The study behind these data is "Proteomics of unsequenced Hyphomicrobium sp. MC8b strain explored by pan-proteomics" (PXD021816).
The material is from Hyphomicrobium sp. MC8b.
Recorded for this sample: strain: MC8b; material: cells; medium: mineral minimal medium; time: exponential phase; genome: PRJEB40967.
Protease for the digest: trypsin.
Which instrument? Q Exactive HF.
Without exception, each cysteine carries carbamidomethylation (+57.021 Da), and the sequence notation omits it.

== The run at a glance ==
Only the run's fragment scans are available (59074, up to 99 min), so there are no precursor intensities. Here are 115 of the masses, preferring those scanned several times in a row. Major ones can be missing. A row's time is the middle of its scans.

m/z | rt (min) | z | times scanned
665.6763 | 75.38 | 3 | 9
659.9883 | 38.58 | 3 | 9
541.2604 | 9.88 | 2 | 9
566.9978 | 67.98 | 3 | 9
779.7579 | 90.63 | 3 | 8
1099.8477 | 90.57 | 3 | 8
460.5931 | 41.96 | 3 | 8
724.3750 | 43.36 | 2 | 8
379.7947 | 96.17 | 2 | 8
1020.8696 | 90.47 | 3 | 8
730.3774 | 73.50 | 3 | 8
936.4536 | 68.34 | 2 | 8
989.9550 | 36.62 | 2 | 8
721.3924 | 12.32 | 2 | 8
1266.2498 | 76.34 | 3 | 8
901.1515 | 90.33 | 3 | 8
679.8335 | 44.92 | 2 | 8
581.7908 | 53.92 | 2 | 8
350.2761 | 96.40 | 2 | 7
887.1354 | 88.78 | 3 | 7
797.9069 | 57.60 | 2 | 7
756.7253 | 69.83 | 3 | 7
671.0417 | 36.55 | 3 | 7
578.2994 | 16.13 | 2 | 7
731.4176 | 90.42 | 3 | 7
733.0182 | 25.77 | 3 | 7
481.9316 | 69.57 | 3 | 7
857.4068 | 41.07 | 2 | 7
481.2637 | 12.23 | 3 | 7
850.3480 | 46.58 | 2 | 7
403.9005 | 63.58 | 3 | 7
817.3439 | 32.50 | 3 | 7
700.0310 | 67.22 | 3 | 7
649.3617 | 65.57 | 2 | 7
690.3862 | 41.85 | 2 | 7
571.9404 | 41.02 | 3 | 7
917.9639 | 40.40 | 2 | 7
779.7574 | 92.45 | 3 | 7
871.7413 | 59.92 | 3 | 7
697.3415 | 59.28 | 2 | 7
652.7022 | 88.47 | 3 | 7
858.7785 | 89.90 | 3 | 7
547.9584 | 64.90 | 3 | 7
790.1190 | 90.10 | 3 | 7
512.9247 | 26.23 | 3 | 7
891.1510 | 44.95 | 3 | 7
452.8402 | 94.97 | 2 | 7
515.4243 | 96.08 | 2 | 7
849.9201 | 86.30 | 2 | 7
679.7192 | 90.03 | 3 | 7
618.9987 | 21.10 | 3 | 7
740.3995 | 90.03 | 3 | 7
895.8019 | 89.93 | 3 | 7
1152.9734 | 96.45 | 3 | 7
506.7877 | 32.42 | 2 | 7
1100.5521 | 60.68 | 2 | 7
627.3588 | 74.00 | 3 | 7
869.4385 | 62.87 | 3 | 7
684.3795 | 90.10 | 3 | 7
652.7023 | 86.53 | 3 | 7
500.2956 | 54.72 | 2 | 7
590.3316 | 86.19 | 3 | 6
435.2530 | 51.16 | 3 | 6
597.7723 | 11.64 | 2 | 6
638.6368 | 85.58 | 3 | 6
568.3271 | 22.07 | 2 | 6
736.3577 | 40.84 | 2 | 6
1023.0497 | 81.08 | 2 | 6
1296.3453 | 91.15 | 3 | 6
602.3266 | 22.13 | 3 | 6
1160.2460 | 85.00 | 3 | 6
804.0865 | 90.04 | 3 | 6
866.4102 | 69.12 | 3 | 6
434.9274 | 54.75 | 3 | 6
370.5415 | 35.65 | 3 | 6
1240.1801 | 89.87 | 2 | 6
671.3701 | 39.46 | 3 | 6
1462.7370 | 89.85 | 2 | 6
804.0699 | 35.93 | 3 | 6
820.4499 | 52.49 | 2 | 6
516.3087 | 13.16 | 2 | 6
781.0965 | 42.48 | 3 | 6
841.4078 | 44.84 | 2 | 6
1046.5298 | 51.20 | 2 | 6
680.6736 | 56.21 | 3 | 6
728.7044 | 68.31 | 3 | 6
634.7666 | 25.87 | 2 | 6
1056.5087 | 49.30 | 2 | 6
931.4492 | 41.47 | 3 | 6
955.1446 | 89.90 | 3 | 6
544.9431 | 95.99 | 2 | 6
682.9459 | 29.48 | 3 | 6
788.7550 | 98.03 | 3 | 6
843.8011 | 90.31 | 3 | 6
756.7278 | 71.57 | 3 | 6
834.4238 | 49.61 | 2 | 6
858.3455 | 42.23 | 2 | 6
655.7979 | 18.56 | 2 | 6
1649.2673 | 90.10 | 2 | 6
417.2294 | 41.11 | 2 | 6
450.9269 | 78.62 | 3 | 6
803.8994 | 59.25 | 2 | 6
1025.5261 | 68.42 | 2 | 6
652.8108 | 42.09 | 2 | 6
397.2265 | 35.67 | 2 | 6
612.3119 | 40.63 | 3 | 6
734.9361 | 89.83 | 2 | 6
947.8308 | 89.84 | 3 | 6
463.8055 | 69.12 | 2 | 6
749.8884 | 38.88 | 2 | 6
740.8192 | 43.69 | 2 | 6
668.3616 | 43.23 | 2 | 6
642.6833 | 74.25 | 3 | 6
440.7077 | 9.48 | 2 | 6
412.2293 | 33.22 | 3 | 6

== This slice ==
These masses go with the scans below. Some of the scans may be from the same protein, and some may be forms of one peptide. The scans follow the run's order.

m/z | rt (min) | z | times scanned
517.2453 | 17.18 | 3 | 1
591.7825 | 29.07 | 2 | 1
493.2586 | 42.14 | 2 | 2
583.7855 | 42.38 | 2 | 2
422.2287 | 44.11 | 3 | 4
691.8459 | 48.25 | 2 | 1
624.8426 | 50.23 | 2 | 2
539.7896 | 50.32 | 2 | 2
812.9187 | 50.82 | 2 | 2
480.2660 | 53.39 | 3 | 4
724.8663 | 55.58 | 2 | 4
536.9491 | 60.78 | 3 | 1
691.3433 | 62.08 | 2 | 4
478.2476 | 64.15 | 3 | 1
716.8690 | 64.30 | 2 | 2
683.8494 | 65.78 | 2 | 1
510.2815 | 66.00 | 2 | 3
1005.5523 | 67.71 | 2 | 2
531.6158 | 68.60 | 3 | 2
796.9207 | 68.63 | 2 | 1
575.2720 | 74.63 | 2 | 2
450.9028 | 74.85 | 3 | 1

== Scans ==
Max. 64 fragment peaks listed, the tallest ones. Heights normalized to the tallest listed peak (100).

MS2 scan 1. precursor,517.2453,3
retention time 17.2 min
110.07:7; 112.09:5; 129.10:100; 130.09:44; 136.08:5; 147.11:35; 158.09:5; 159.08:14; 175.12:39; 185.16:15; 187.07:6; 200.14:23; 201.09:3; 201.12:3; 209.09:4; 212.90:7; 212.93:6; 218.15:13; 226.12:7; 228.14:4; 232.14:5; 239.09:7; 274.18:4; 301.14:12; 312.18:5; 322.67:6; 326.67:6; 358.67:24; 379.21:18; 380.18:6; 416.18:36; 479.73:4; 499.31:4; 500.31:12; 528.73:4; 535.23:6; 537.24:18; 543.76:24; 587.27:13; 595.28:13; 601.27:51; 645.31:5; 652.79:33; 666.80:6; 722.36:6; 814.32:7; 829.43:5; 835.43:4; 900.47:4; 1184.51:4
Annotation: immonium R-NH3 112.09 | y1-H2O 129.10 | y1-NH3 130.09 | y1 147.11 | a2 159.08 | b2 187.07 | y2-H2O 200.14 | y2-NH3 201.12 | y2 218.15 | b6++ 358.67 | b7++ 416.18 | b9-NH3++ 528.73 | b9++ 537.24 | b11++ 601.27 | y11-NH3++ 645.31 | b12++ 666.80 | b7-NH3 814.32 | b11-NH3 1184.51
Assignment: DAGRRCDLEAGMAK
Conf.: near certain

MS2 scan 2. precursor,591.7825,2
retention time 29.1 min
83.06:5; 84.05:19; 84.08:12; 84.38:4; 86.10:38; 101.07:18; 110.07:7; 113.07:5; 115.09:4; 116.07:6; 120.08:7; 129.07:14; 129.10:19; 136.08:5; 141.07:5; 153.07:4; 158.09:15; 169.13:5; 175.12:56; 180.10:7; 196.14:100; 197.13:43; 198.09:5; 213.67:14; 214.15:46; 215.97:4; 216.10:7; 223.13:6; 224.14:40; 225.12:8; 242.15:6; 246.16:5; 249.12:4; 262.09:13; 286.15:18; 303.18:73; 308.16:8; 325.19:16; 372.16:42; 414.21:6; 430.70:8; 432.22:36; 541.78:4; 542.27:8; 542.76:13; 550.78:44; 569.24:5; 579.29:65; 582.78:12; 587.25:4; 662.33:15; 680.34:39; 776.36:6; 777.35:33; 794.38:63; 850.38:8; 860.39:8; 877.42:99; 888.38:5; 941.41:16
Annotation: immonium E-H2O 84.05 | immonium L/I 86.10 | a1 101.07 | immonium F 120.08 | internal-GA 129.07 | y1-NH3 158.09 | y1 175.12 | internal-NT-H2O 198.09 | a2 214.15 | internal-NT 216.10 | b2-H2O 224.14 | b2-NH3 225.12 | b2 242.15 | y2 246.16 | internal-TF 249.12 | internal-M[Oxidation]N 262.09 | y3-NH3 286.15 | y3 303.18 | b3-CH4SO 325.19 | b3-NH3 372.16 | y4-H2O 414.21 | y4 432.22 | y5 579.29 | p-H2O++ 582.78 | b5-NH3 587.25 | y6-H2O 662.33 | y6 680.34 | y7-H2O 776.36 | y7-NH3 777.35 | y7 794.38 | y8-CH4SO 877.42 | y8 941.41
Assignment: QLM[Oxidation]NTFEGAR
Conf.: near certain

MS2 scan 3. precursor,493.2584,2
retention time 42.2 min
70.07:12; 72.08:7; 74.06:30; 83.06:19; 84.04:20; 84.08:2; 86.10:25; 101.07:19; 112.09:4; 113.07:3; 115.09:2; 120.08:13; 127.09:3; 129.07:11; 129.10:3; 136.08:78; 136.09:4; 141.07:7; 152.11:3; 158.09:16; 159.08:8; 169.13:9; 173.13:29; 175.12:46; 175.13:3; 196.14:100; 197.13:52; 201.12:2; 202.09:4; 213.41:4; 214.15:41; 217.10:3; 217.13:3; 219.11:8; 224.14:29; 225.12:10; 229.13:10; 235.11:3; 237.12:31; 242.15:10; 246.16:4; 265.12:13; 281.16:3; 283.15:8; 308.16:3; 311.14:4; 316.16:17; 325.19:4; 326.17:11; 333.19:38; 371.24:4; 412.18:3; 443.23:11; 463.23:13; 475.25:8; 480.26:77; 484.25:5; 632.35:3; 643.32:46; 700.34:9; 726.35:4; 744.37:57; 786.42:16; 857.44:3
Annotation: immonium T 74.06 | immonium Q-NH3 84.04 | immonium L/I 86.10 | a1 101.07 | immonium R-NH3 112.09 | immonium F 120.08 | immonium Y 136.08 | internal-SA-H2O 141.07 | y1-NH3 158.09 | internal-SA 159.08 | y1 175.12 | a2 214.15 | internal-FS-H2O 217.10 | b2-H2O 224.14 | b2-NH3 225.12 | y2-NH3 229.13 | internal-FS 235.11 | internal-TY-CO 237.12 | b2 242.15 | y2 246.16 | internal-TY 265.12 | internal-YF-CO 283.15 | internal-YF 311.14 | y3-NH3 316.16 | b3-H2O 325.19 | b3-NH3 326.17 | y3 333.19 | y4-NH3 463.23 | y4 480.26 | p-H2O++ 484.25 | y5 643.32 | y6-H2O 726.35 | y6 744.37
Assignment: QLTYFSAR
Conf.: near certain

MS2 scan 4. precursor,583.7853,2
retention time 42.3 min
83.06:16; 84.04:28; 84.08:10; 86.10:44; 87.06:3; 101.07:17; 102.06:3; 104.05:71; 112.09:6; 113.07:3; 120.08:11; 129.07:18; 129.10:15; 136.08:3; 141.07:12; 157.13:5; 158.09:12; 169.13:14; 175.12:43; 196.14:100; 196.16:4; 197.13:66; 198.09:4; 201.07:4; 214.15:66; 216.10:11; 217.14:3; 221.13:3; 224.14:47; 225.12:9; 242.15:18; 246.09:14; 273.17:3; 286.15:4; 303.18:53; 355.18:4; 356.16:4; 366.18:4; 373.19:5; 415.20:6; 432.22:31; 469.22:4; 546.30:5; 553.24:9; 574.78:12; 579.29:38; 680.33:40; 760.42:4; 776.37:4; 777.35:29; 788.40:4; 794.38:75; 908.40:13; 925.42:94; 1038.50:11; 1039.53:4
Against scan 2, the neutral mass is about 15.99 Da lighter. Shared peaks include that scan's b2, y1, y3, y4, y5, y6 and y7. Moved by the same mass: scan 2's y8 to 925.42.
Annotation: immonium E-H2O 84.04 | immonium L/I 86.10 | immonium N 87.06 | a1 101.07 | immonium E 102.06 | immonium M 104.05 | immonium R-NH3 112.09 | immonium F 120.08 | internal-GA 129.07 | y1-NH3 158.09 | y1 175.12 | internal-NT-H2O 198.09 | a2 214.15 | internal-NT 216.10 | b2-H2O 224.14 | b2-NH3 225.12 | b2 242.15 | internal-MN 246.09 | y3-NH3 286.15 | y3 303.18 | b3-H2O 355.18 | b3-NH3 356.16 | b3 373.19 | y4-NH3 415.20 | y4 432.22 | b4-H2O 469.22 | p-H2O++ 574.78 | y5 579.29 | y6 680.33 | y7-H2O 776.37 | y7-NH3 777.35 | y7 794.38 | y8-NH3 908.40 | y8 925.42 | y9 1038.50
Assignment: QLMNTFEGAR
Conf.: near certain

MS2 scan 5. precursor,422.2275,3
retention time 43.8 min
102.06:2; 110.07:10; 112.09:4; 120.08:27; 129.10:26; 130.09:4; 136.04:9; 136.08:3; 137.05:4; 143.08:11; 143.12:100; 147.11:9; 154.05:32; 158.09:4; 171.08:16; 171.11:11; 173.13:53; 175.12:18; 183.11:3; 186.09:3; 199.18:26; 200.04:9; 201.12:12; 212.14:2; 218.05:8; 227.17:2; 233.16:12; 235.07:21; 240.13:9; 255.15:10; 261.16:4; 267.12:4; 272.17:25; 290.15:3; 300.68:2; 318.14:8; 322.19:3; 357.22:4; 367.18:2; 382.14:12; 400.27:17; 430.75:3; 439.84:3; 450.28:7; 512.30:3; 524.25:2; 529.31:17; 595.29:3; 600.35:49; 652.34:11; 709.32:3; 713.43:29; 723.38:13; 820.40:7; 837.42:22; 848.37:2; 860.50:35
Annotation: immonium E 102.06 | immonium R-NH3 112.09 | immonium F 120.08 | a2 143.12 | y1-NH3 158.09 | b2 171.11 | internal-LS-CO 173.13 | y1 175.12 | internal-LS-H2O 183.11 | internal-LS 201.12 | internal-FL-CO 233.16 | internal-SM[Oxidation] 235.07 | b3-H2O 240.13 | y2-NH3 255.15 | internal-FL 261.16 | y2 272.17 | y5++ 300.68 | y6++ 357.22 | internal-SM[Oxidation]F 382.14 | y3 400.27 | y7++ 430.75 | y4 529.31 | y5 600.35 | y6 713.43 | y7 860.50
Assignment: GLSM[Oxidation]FLAEKPR
Conf.: toss-up
Alternative assignments: GLSM[Oxidation]FIAEKPR (toss-up)
I/L variants: identical fragment masses.

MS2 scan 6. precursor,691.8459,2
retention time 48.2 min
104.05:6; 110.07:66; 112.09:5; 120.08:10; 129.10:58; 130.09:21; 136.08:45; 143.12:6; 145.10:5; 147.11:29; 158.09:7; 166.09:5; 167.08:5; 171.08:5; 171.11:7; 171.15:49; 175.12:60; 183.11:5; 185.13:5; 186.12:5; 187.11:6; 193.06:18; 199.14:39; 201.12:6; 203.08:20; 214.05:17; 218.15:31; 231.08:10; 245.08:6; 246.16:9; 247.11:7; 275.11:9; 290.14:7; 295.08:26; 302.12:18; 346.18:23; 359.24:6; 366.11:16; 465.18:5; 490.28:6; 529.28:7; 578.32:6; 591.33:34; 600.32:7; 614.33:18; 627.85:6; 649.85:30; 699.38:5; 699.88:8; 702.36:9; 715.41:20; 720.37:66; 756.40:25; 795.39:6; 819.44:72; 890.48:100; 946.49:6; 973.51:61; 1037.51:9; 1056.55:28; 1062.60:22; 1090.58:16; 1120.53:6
Annotation: immonium M 104.05 | immonium R-NH3 112.09 | y1-NH3 158.09 | a2 171.15 | y1 175.12 | b2 199.14 | y2 246.16 | b3 346.18 | y3 359.24 | internal-M[Oxidation]M[Oxidation]A 366.11 | internal-VM[Oxidation]M[Oxidation]A 465.18 | y4 490.28 | y5 591.33 | y6-H2O 702.36 | y6 720.37 | y7 819.44 | y8 890.48 | y9-CH4SO 973.51 | y9 1037.51
Assignment: VVM[Oxidation]M[Oxidation]AVETMIAR
Conf.: near certain

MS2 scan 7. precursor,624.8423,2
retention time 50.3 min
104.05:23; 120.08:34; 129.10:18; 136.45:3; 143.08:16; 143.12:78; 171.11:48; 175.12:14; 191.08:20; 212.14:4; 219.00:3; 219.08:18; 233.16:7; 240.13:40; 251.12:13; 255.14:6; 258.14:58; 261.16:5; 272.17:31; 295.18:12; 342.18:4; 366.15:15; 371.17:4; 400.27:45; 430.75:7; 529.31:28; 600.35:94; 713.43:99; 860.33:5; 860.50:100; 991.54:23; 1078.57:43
Annotation: immonium M 104.05 | immonium F 120.08 | a2 143.12 | b2 171.11 | y1 175.12 | internal-SM-CO 191.08 | internal-SM 219.08 | internal-FL-CO 233.16 | b3-H2O 240.13 | y2-NH3 255.14 | b3 258.14 | internal-FL 261.16 | y2 272.17 | internal-SMF 366.15 | b4-H2O 371.17 | y3 400.27 | y7++ 430.75 | y4 529.31 | y5 600.35 | y6 713.43 | y7 860.50 | y8 991.54 | y9 1078.57
Assignment: GLSMFLAEKPR
Conf.: toss-up
Alternative assignments: GLSMFIAEKPR (toss-up)
I/L variants: identical fragment masses.

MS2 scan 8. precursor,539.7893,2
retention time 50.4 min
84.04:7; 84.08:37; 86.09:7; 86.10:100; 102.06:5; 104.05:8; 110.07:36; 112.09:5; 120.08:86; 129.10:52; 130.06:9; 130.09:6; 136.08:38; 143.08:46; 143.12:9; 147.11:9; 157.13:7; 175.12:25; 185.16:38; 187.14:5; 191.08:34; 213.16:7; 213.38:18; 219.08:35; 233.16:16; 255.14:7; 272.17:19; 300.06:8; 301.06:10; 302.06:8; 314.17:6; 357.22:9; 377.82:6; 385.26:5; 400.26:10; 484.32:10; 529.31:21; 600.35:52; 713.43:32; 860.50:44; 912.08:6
Annotation: immonium E-H2O 84.04 | immonium K-NH3 84.08 | immonium L/I 86.10 | immonium E 102.06 | immonium M 104.05 | immonium R-NH3 112.09 | immonium F 120.08 | y1 175.12 | a2 191.08 | b2 219.08 | y2-NH3 255.14 | y2 272.17 | internal-LAE 314.17 | y6++ 357.22 | y3 400.26 | y4 529.31 | y5 600.35 | y6 713.43 | y7 860.50
Assignment: SMFLAEKPR
Conf.: toss-up
Alternative assignments: SMFIAEKPR (toss-up)
I/L variants: identical fragment masses.

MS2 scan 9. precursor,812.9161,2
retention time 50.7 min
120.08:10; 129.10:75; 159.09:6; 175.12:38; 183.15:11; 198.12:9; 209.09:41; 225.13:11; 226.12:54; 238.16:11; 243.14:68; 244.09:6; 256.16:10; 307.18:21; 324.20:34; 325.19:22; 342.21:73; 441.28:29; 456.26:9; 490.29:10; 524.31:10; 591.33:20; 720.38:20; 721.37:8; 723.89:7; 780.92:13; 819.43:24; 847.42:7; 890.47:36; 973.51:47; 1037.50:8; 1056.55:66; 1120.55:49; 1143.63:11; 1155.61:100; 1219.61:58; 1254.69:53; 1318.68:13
Relative to scan 6, this peptide measures about 242.14 Da heavier. The peaks in common include scan 6's y1, y4, y5, y6, y7, y8 and y9. Moved by the same mass: scan 6's b2 to 441.28 (b4 here).
Annotation: y1 175.12 | b2-H2O 225.13 | b2-NH3 226.12 | b2 243.14 | b3-H2O 324.20 | b3-NH3 325.19 | b3 342.21 | b4 441.28 | y4 490.29 | b5-CH4SO 524.31 | y5 591.33 | y6 720.38 | y7 819.43 | y8 890.47 | y9-CH4SO 973.51 | y9 1037.50 | y10-CH4SO 1120.55 | y11-CH4SO 1219.61 | y12-CH4SO 1318.68
Assignment: NKVVM[Oxidation]M[Oxidation]AVETMIAR
Conf.: near certain

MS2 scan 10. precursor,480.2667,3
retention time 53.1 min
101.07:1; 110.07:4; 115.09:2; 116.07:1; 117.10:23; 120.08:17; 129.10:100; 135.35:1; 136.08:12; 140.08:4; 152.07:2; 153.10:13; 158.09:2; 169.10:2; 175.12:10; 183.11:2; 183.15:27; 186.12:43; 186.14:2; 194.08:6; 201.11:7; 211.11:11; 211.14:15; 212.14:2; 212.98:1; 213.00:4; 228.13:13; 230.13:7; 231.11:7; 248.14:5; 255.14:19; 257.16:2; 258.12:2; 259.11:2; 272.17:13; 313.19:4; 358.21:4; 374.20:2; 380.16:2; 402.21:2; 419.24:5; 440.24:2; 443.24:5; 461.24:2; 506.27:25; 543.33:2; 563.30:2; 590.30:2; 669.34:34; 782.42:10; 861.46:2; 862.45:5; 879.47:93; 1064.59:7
Annotation: immonium Q 101.07 | immonium F 120.08 | immonium Y 136.08 | y1-NH3 158.09 | y1 175.12 | internal-PI-CO 183.15 | internal-GK 186.12 | b2-NH3 211.11 | internal-PI 211.14 | b2 228.13 | y2-NH3 255.14 | y2 272.17 | internal-PIY 374.20 | y3-NH3 402.21 | y3 419.24 | y7++ 440.24 | internal-PIYS 461.24 | y4 506.27 | y5 669.34 | y6 782.42 | y7-H2O 861.46 | y7-NH3 862.45 | y7 879.47 | y9 1064.59
Assignment: VQFGKPIYSFPR
Conf.: near certain

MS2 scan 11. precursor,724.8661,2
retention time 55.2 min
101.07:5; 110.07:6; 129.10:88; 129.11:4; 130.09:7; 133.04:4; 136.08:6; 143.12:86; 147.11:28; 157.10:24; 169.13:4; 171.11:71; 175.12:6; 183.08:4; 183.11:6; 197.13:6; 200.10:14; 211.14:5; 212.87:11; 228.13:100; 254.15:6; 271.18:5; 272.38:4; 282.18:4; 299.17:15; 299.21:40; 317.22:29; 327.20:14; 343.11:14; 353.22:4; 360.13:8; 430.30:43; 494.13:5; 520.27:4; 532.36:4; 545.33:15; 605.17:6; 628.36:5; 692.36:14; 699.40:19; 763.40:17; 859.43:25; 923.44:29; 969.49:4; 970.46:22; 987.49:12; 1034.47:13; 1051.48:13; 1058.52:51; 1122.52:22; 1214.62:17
Annotation: immonium Q 101.07 | y1-H2O 129.10 | y1-NH3 130.09 | immonium C(cam) 133.04 | a2 143.12 | y1 147.11 | internal-VG 157.10 | b2 171.11 | internal-AQ 200.10 | b3 228.13 | internal-VAQ 299.17 | y3-H2O 299.21 | y3 317.22 | b4 327.20 | internal-AQC 360.13 | y4 430.30 | y5 545.33 | y6-CH4SO 628.36 | y6 692.36 | y7-CH4SO 699.40 | y7 763.40 | y8 923.44 | y9-CH4SO 987.49 | y9-NH3 1034.47 | y9 1051.48 | y10-CH4SO 1058.52 | y10 1122.52 | y12-CH4SO 1214.62
Assignment: AVGVAQCAM[Oxidation]DLGLK
Conf.: near certain

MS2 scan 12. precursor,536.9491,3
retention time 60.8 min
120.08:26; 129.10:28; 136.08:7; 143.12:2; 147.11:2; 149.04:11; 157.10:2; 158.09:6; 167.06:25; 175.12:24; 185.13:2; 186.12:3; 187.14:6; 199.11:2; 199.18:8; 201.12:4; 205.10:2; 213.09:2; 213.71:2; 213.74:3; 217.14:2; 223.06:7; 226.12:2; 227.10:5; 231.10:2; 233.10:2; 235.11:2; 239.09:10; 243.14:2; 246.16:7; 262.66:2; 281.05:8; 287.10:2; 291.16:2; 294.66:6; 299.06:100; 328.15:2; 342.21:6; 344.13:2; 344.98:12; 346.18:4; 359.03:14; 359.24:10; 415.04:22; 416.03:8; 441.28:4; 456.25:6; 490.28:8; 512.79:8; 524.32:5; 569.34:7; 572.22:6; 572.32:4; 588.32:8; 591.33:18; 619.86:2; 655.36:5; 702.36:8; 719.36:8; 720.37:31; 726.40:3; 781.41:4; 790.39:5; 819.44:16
Relative to scan 9, this peptide measures about 15.99 Da lighter. The peaks in common include scan 9's b2, b3, b4, y1, y4, y5, y6 and y7.
Annotation: y1-NH3 158.09 | y1 175.12 | b2-NH3 226.12 | b2 243.14 | y2 246.16 | b5++ 294.66 | b3 342.21 | internal-VVM[Oxidation] 346.18 | y3 359.24 | b4 441.28 | y4 490.28 | b5-CH4SO 524.32 | b5 588.32 | y5 591.33 | b6-CH4SO 655.36 | y6-H2O 702.36 | b6 719.36 | y6 720.37 | b7-CH4SO 726.40 | b7 790.39 | y7 819.44
Assignment: NKVVM[Oxidation]MAVETMIAR
Conf.: very likely
Alternative assignments: NKVVMM[Oxidation]AVETMIAR (long shot)
Localization is not certain.

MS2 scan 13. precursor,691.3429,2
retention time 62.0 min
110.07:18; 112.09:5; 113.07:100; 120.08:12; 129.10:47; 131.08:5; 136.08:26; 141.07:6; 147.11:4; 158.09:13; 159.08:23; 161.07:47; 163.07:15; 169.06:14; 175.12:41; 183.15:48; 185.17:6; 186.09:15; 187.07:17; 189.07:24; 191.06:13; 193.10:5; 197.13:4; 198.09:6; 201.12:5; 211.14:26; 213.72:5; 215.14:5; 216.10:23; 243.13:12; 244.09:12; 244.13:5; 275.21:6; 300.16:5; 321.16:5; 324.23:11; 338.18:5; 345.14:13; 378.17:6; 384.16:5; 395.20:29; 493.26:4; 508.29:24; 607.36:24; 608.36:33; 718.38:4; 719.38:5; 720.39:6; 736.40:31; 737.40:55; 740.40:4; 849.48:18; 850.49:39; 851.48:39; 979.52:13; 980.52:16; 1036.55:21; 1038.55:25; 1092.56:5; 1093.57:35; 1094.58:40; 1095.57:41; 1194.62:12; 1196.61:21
Annotation: immonium R-NH3 112.09 | immonium Y 136.08 | y1-NH3 158.09 | a2 161.07 | y1 175.12 | b2 189.07 | internal-TGG-H2O 198.09 | internal-TGG 216.10 | internal-GGE 244.09 | internal-GEI 300.16 | y2-NH3 321.16 | y2 338.18 | internal-TGGE 345.14 | y3-NH3 378.17 | y3 395.20 | y4 508.29 | y5 607.36 | y6-H2O 718.38 | y6 736.40 | y7 849.48 | y10 1092.56
Assignment: GMTGGEIEVLGYR
Conf.: near certain

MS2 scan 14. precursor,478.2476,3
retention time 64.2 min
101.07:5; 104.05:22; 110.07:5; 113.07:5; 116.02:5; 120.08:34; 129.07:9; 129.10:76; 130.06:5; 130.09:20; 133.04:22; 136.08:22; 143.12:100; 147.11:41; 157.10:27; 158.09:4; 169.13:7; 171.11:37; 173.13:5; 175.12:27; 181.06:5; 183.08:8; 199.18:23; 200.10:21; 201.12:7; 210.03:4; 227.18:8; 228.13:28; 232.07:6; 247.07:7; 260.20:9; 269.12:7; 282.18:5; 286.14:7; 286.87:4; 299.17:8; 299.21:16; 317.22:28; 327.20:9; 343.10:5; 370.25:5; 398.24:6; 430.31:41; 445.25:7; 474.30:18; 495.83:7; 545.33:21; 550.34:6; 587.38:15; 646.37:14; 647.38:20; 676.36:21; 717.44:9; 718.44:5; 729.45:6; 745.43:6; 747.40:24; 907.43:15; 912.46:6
Compared with scan 11, this peptide measures about 16.00 Da lighter. Recurring here: scan 11's b2, b3, b4, y1, y3, y4 and y5. Shifted by that mass: scan 11's y6 to 676.36, y7 to 747.40, y8 to 907.43.
Annotation: immonium Q 101.07 | immonium M 104.05 | y1-H2O 129.10 | y1-NH3 130.09 | immonium C(cam) 133.04 | a2 143.12 | y1 147.11 | internal-VG 157.10 | b2 171.11 | internal-AQ 200.10 | b3 228.13 | internal-CA 232.07 | internal-MD 247.07 | y2 260.20 | internal-DLG 286.14 | internal-VAQ 299.17 | y3-H2O 299.21 | y3 317.22 | b4 327.20 | a5 370.25 | b5 398.24 | y4 430.31 | y5 545.33 | y6 676.36 | y7 747.40 | y8 907.43
Assignment: AVGVAQCAMDLGLK
Conf.: near certain

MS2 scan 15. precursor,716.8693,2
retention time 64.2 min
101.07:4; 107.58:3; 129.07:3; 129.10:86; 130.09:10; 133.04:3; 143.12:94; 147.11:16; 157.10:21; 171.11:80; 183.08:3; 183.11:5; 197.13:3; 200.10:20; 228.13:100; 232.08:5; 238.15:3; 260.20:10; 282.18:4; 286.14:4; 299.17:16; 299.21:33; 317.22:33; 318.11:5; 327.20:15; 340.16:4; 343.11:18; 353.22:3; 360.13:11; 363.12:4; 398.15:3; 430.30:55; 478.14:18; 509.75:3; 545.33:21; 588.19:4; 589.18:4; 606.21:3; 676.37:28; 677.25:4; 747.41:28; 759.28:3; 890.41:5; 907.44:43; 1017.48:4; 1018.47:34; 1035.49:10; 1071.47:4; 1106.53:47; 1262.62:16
Same neutral mass as scan 14, at another charge and at about the same time. Shared peaks include scan 14's y1, y2, y3, y4, y5, y6, y7 and y8.
Annotation: immonium Q 101.07 | y1-H2O 129.10 | y1-NH3 130.09 | immonium C(cam) 133.04 | a2 143.12 | y1 147.11 | internal-VG 157.10 | b2 171.11 | internal-AQ 200.10 | b3 228.13 | internal-CA 232.08 | y2 260.20 | internal-DLG 286.14 | internal-VAQ 299.17 | y3-H2O 299.21 | y3 317.22 | internal-AMD 318.11 | b4 327.20 | internal-AQC 360.13 | internal-CAM 363.12 | y4 430.30 | internal-CAMD 478.14 | y5 545.33 | y6 676.37 | y7 747.41 | y8-NH3 890.41 | y8 907.44 | y9-H2O 1017.48 | y9-NH3 1018.47 | y9 1035.49 | y10 1106.53 | y12 1262.62
Assignment: AVGVAQCAMDLGLK
Conf.: near certain

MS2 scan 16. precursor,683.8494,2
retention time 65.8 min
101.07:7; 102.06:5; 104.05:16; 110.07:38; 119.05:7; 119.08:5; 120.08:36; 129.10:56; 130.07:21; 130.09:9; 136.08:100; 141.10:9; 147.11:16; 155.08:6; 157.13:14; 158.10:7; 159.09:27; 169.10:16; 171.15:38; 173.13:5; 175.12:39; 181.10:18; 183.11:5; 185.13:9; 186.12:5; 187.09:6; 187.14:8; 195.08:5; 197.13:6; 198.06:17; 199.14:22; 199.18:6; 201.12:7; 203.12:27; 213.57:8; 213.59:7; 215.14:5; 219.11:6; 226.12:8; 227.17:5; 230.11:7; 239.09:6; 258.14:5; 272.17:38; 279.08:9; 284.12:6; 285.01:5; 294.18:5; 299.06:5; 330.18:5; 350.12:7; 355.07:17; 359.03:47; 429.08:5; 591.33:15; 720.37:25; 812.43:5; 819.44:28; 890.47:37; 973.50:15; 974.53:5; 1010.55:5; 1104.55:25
Relative to scan 6, the neutral mass is about 15.99 Da lighter. The peaks in common include scan 6's b2, y1, y5, y6, y7 and y8. Moved by the same mass: scan 6's b3 to 330.18.
Annotation: immonium E 102.06 | immonium M 104.05 | a2 171.15 | y1 175.12 | b2 199.14 | b3 330.18 | internal-MM[Oxidation]A 350.12 | y5 591.33 | y6 720.37 | y7 819.44 | y8 890.47 | y10-CH4SO 1104.55
Assignment: VVMM[Oxidation]AVETMIAR
Conf.: very likely

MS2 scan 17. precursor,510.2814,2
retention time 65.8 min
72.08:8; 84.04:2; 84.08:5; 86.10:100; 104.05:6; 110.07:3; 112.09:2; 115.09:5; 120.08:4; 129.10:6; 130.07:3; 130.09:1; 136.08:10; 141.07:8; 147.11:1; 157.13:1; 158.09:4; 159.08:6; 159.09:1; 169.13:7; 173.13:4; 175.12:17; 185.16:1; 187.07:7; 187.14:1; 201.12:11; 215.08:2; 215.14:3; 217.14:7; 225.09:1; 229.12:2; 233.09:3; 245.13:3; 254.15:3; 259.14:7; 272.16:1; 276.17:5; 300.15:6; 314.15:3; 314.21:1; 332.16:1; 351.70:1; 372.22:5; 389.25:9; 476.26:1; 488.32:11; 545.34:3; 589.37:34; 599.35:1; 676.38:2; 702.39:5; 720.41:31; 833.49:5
Annotation: immonium V 72.08 | immonium L/I 86.10 | immonium M 104.05 | immonium R-NH3 112.09 | y1-NH3 158.09 | a2 159.08 | internal-TV-CO 173.13 | y1 175.12 | b2 187.07 | internal-LT-CO 187.14 | internal-TV 201.12 | internal-MT-H2O 215.08 | internal-LT 215.14 | internal-IM-CO 217.14 | internal-DI 229.12 | internal-MT 233.09 | internal-IM 245.13 | y2-NH3 259.14 | a3 272.16 | y2 276.17 | b3 300.15 | internal-MTV-H2O 314.15 | internal-TVL 314.21 | internal-MTV 332.16 | y6-H2O++ 351.70 | y3-NH3 372.22 | y3 389.25 | y4 488.32 | y5 589.37 | y6-H2O 702.39 | y6 720.41 | y7 833.49
Assignment: ADIMTVLTR
Conf.: near certain

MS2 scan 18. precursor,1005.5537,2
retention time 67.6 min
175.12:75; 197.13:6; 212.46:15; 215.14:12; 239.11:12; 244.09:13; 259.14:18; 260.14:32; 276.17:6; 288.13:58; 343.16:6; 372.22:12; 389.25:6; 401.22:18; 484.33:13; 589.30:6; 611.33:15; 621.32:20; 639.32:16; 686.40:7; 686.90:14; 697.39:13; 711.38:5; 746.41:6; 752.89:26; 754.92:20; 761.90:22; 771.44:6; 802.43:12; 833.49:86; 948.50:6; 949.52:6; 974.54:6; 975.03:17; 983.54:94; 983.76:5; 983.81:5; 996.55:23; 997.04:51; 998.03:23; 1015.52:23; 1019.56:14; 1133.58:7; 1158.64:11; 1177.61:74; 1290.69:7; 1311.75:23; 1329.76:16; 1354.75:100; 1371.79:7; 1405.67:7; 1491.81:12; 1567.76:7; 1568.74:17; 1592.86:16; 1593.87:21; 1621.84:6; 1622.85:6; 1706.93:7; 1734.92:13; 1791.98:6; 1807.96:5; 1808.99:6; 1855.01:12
Against scan 17, the neutral mass is about 990.54 Da heavier. Recurring here: scan 17's y1, y2, y3 and y7. Moved by the same mass: that scan's b2 to 1177.61 (b10 here), b3 to 1290.69 (b11 here).
Annotation: y1 175.12 | internal-PV 197.13 | internal-IT 215.14 | internal-TH 239.11 | y2-NH3 259.14 | a2 260.14 | y2 276.17 | b2 288.13 | y3-NH3 372.22 | y3 389.25 | b3 401.22 | b10++ 589.30 | a5 611.33 | b5-H2O 621.32 | b5 639.32 | y12++ 686.40 | b12++ 711.38 | y13-NH3++ 746.41 | b13-H2O++ 752.89 | y13++ 754.92 | b13++ 761.90 | b14-H2O++ 802.43 | y7 833.49 | y8 948.50 | b8-NH3 974.54 | p-H2O++ 996.55 | p-NH3++ 997.04 | y9 1019.56 | y10-NH3 1158.64 | b10 1177.61 | b11 1290.69 | y12-NH3 1354.75 | y12 1371.79 | y13-NH3 1491.81 | y14-NH3 1592.86 | y14-NH3 13C 1593.87 | b14 1621.84 | b14 13C 1622.85 | b15 1734.92
Assignment: TWITHPVRADIMTVLTR
Conf.: near certain

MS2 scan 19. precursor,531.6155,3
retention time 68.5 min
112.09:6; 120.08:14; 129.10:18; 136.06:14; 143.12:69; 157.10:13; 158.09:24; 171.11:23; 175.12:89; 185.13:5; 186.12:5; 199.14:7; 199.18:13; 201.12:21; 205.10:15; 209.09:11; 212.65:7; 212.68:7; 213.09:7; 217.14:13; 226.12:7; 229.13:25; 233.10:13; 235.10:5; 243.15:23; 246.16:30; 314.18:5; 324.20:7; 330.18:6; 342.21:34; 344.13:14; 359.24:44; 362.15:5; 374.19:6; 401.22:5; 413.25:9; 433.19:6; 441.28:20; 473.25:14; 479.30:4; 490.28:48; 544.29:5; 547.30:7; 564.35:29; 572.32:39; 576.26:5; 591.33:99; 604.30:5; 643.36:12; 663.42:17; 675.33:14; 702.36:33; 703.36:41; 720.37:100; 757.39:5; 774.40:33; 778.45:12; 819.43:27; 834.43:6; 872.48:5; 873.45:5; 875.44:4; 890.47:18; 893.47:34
Compared with scan 12, the neutral mass is about 16.00 Da lighter. Recurring here: that scan's b4, y1, y2, y3, y4, y5, y6 and y7. Shifted by that mass: that scan's b5 to 572.32, b6 to 703.36, b7 to 774.40.
Annotation: immonium R-NH3 112.09 | internal-AV-CO 143.12 | y1-NH3 158.09 | internal-AV 171.11 | y1 175.12 | internal-IA 185.13 | internal-VV 199.14 | internal-TM-CO 205.10 | b2-NH3 226.12 | y2-NH3 229.13 | internal-TM 233.10 | b2 243.15 | y2 246.16 | b3-H2O 324.20 | internal-VVM 330.18 | b3 342.21 | y3 359.24 | y7-H2O++ 401.22 | internal-VMMA 433.19 | b4 441.28 | y4-NH3 473.25 | y4 490.28 | b5 572.32 | y5 591.33 | y6-H2O 702.36 | b6 703.36 | y6 720.37 | b7 774.40 | y7 819.43 | y8 890.47
Assignment: NKVVMMAVETMIAR
Conf.: near certain

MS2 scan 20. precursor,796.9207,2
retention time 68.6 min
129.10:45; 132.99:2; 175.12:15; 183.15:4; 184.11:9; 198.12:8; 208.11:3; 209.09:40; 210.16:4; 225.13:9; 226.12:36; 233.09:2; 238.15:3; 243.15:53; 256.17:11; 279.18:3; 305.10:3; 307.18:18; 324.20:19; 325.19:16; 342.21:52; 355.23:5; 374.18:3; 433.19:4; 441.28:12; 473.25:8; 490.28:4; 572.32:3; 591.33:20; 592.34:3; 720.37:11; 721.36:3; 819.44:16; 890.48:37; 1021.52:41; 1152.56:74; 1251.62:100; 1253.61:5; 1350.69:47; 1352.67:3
Same neutral mass as scan 19, in a different charge state and at about the same time. The peaks in common include scan 19's b4, b5, y1, y4, y5, y6, y7 and y8.
Annotation: y1 175.12 | b2-H2O 225.13 | b2-NH3 226.12 | internal-TM 233.09 | b2 243.15 | b3-H2O 324.20 | b3-NH3 325.19 | b3 342.21 | internal-VMMA 433.19 | b4 441.28 | y4-NH3 473.25 | y4 490.28 | b5 572.32 | y5 591.33 | y6 720.37 | y7 819.44 | y8 890.48 | y9 1021.52 | y10 1152.56 | y11 1251.62 | y12 1350.69
Assignment: NKVVMMAVETMIAR
Conf.: near certain

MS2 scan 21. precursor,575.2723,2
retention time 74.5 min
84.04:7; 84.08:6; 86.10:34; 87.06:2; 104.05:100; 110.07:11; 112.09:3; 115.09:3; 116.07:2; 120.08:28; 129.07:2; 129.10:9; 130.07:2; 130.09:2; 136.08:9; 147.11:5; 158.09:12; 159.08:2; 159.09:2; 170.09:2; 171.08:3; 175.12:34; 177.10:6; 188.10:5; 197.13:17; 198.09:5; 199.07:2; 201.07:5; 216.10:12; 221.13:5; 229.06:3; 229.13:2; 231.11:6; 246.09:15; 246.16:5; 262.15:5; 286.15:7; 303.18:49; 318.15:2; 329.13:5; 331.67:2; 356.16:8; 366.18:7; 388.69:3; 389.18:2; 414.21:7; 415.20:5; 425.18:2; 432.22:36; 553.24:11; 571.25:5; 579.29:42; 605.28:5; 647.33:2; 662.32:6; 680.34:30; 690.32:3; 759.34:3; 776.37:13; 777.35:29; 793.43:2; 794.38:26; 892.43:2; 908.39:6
Compared with scan 4, the neutral mass is about 17.03 Da lighter. Shared peaks include scan 4's y1, y3, y4, y5, y6 and y7. Shifted by that mass: scan 4's b3 to 356.16.
Annotation: a1 84.04 | immonium L/I 86.10 | immonium N 87.06 | immonium M 104.05 | immonium R-NH3 112.09 | immonium F 120.08 | internal-GA 129.07 | y1-NH3 158.09 | y1 175.12 | internal-NT-CO 188.10 | a2 197.13 | internal-NT-H2O 198.09 | internal-NT 216.10 | y2-NH3 229.13 | internal-MN 246.09 | y2 246.16 | y3-NH3 286.15 | y3 303.18 | y6-H2O++ 331.67 | b3 356.16 | y7-H2O++ 388.69 | y7-NH3++ 389.18 | y4-H2O 414.21 | y4-NH3 415.20 | y4 432.22 | b5-H2O 553.24 | y5 579.29 | y6-H2O 662.32 | y6 680.34 | y7-H2O 776.37 | y7-NH3 777.35 | y7 794.38 | y8-NH3 908.39
Assignment: [Gln->pyro-Glu]-QLMNTFEGAR
Conf.: near certain

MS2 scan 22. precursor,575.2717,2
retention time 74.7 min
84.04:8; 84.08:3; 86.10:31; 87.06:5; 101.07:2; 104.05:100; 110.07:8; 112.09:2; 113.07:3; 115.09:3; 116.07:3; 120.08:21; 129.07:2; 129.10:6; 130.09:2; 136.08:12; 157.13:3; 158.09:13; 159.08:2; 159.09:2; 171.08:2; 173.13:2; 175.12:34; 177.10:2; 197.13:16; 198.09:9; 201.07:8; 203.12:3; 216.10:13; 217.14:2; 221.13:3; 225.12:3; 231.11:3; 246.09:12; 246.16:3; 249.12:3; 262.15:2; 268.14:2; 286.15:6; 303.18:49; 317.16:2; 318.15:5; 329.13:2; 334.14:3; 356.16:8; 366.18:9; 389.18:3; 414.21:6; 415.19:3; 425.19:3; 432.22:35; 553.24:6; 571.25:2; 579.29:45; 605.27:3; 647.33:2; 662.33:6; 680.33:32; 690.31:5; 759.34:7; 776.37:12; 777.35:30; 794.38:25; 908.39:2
Same precursor as scan 21 and at about the same time. Recurring here: that scan's b3, y1, y2, y3, y4, y5, y6 and y7.
Annotation: a1 84.04 | immonium L/I 86.10 | immonium N 87.06 | immonium Q 101.07 | immonium M 104.05 | immonium R-NH3 112.09 | immonium F 120.08 | internal-GA 129.07 | y1-NH3 158.09 | y1 175.12 | a2 197.13 | internal-NT-H2O 198.09 | internal-NT 216.10 | internal-TF-CO 221.13 | b2 225.12 | internal-TF-H2O 231.11 | internal-MN 246.09 | y2 246.16 | internal-TF 249.12 | y3-NH3 286.15 | y3 303.18 | internal-FEG 334.14 | b3 356.16 | y7-NH3++ 389.18 | y4-H2O 414.21 | y4-NH3 415.19 | y4 432.22 | b5-H2O 553.24 | b5 571.25 | y5 579.29 | y6-H2O 662.33 | y6 680.33 | y7-H2O 776.37 | y7-NH3 777.35 | y7 794.38 | y8-NH3 908.39
Assignment: [Gln->pyro-Glu]-QLMNTFEGAR
Conf.: near certain

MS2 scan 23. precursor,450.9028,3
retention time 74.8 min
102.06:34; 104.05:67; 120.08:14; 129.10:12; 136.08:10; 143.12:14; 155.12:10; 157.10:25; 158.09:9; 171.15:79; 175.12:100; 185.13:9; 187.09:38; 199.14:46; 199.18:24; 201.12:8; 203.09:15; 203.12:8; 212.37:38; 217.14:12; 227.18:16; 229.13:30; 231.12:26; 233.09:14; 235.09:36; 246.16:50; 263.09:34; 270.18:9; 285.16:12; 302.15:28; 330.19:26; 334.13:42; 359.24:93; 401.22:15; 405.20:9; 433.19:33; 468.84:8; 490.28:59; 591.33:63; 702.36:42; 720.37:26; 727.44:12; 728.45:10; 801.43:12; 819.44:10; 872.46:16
Against scan 16, the neutral mass is about 16.00 Da lighter. Shared peaks include that scan's b2, b3, y1, y5, y6 and y7.
Annotation: immonium E 102.06 | immonium M 104.05 | y1-NH3 158.09 | a2 171.15 | y1 175.12 | internal-IA 185.13 | b2 199.14 | internal-MA 203.09 | internal-VM-CO 203.12 | y2-NH3 229.13 | internal-VM 231.12 | internal-TM 233.09 | internal-MM-CO 235.09 | y2 246.16 | internal-MM 263.09 | internal-MAV 302.15 | b3 330.19 | internal-MMA 334.13 | y3 359.24 | y7-H2O++ 401.22 | internal-VMMA 433.19 | y4 490.28 | y5 591.33 | y6-H2O 702.36 | y6 720.37 | y7-H2O 801.43 | y7 819.44 | y8-H2O 872.46
Assignment: VVMMAVETMIAR
Conf.: near certain

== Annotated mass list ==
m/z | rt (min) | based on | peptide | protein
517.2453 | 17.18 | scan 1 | DAGRRCDLEAGMAK | Acyl-CoA dehydrogenase domain-containing protein (N0B796)
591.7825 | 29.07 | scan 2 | QLM[Oxidation]NTFEGAR | Acyl-CoA dehydrogenase domain-containing protein (N0B796)
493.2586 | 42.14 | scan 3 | QLTYFSAR | Acyl-CoA dehydrogenase domain-containing protein (N0B796)
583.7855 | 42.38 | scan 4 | QLMNTFEGAR | Acyl-CoA dehydrogenase domain-containing protein (N0B796)
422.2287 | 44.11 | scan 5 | GLSM[Oxidation]FLAEKPR (I or L uncertain) | Acyl-CoA dehydrogenase domain-containing protein (N0B796)
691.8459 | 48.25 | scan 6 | VVM[Oxidation]M[Oxidation]AVETMIAR | Acyl-CoA dehydrogenase domain-containing protein (N0B796)
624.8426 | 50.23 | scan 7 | GLSMFLAEKPR (I or L uncertain) | Acyl-CoA dehydrogenase domain-containing protein (N0B796)
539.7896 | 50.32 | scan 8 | SMFLAEKPR (I or L uncertain) | Acyl-CoA dehydrogenase domain-containing protein (N0B796)
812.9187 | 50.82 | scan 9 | NKVVM[Oxidation]M[Oxidation]AVETMIAR | Acyl-CoA dehydrogenase domain-containing protein (N0B796)
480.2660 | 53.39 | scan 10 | VQFGKPIYSFPR | Acyl-CoA dehydrogenase domain-containing protein (N0B796)
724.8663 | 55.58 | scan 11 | AVGVAQCAM[Oxidation]DLGLK | Acyl-CoA dehydrogenase domain-containing protein (N0B796)
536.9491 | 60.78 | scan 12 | NKVVM[Oxidation]MAVETMIAR (site uncertain) | Acyl-CoA dehydrogenase domain-containing protein (N0B796)
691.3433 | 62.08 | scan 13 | GMTGGEIEVLGYR | Acyl-CoA dehydrogenase domain-containing protein (N0B796)
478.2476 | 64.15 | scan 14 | AVGVAQCAMDLGLK | Acyl-CoA dehydrogenase domain-containing protein (N0B796)
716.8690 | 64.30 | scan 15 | AVGVAQCAMDLGLK | Acyl-CoA dehydrogenase domain-containing protein (N0B796)
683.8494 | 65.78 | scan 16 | VVMM[Oxidation]AVETMIAR | Acyl-CoA dehydrogenase domain-containing protein (N0B796)
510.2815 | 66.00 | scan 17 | ADIMTVLTR | Acyl-CoA dehydrogenase domain-containing protein (N0B796)
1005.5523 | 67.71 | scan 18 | TWITHPVRADIMTVLTR | Acyl-CoA dehydrogenase domain-containing protein (N0B796)
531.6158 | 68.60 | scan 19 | NKVVMMAVETMIAR | Acyl-CoA dehydrogenase domain-containing protein (N0B796)
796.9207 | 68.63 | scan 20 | NKVVMMAVETMIAR | Acyl-CoA dehydrogenase domain-containing protein (N0B796)
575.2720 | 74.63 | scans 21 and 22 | [Gln->pyro-Glu]-QLMNTFEGAR | Acyl-CoA dehydrogenase domain-containing protein (N0B796)
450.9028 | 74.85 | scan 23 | VVMMAVETMIAR | Acyl-CoA dehydrogenase domain-containing protein (N0B796)

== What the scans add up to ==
- Scans 1, 2, 3, 4, 5, 6, 7, 8, 9, 10, 11, 12, 13, 14, 15, 16, 17, 18, 19, 20, 21, 22 and 23: 12 peptides of Acyl-CoA dehydrogenase domain-containing protein (HYPDE_23628, N0B796, Hyphomicrobium denitrificans). These scans cover residues 322-338, 348-358, 369-381, 411-420, 427-440, 446-457, 460-481 and 484-497 of its 559 residues.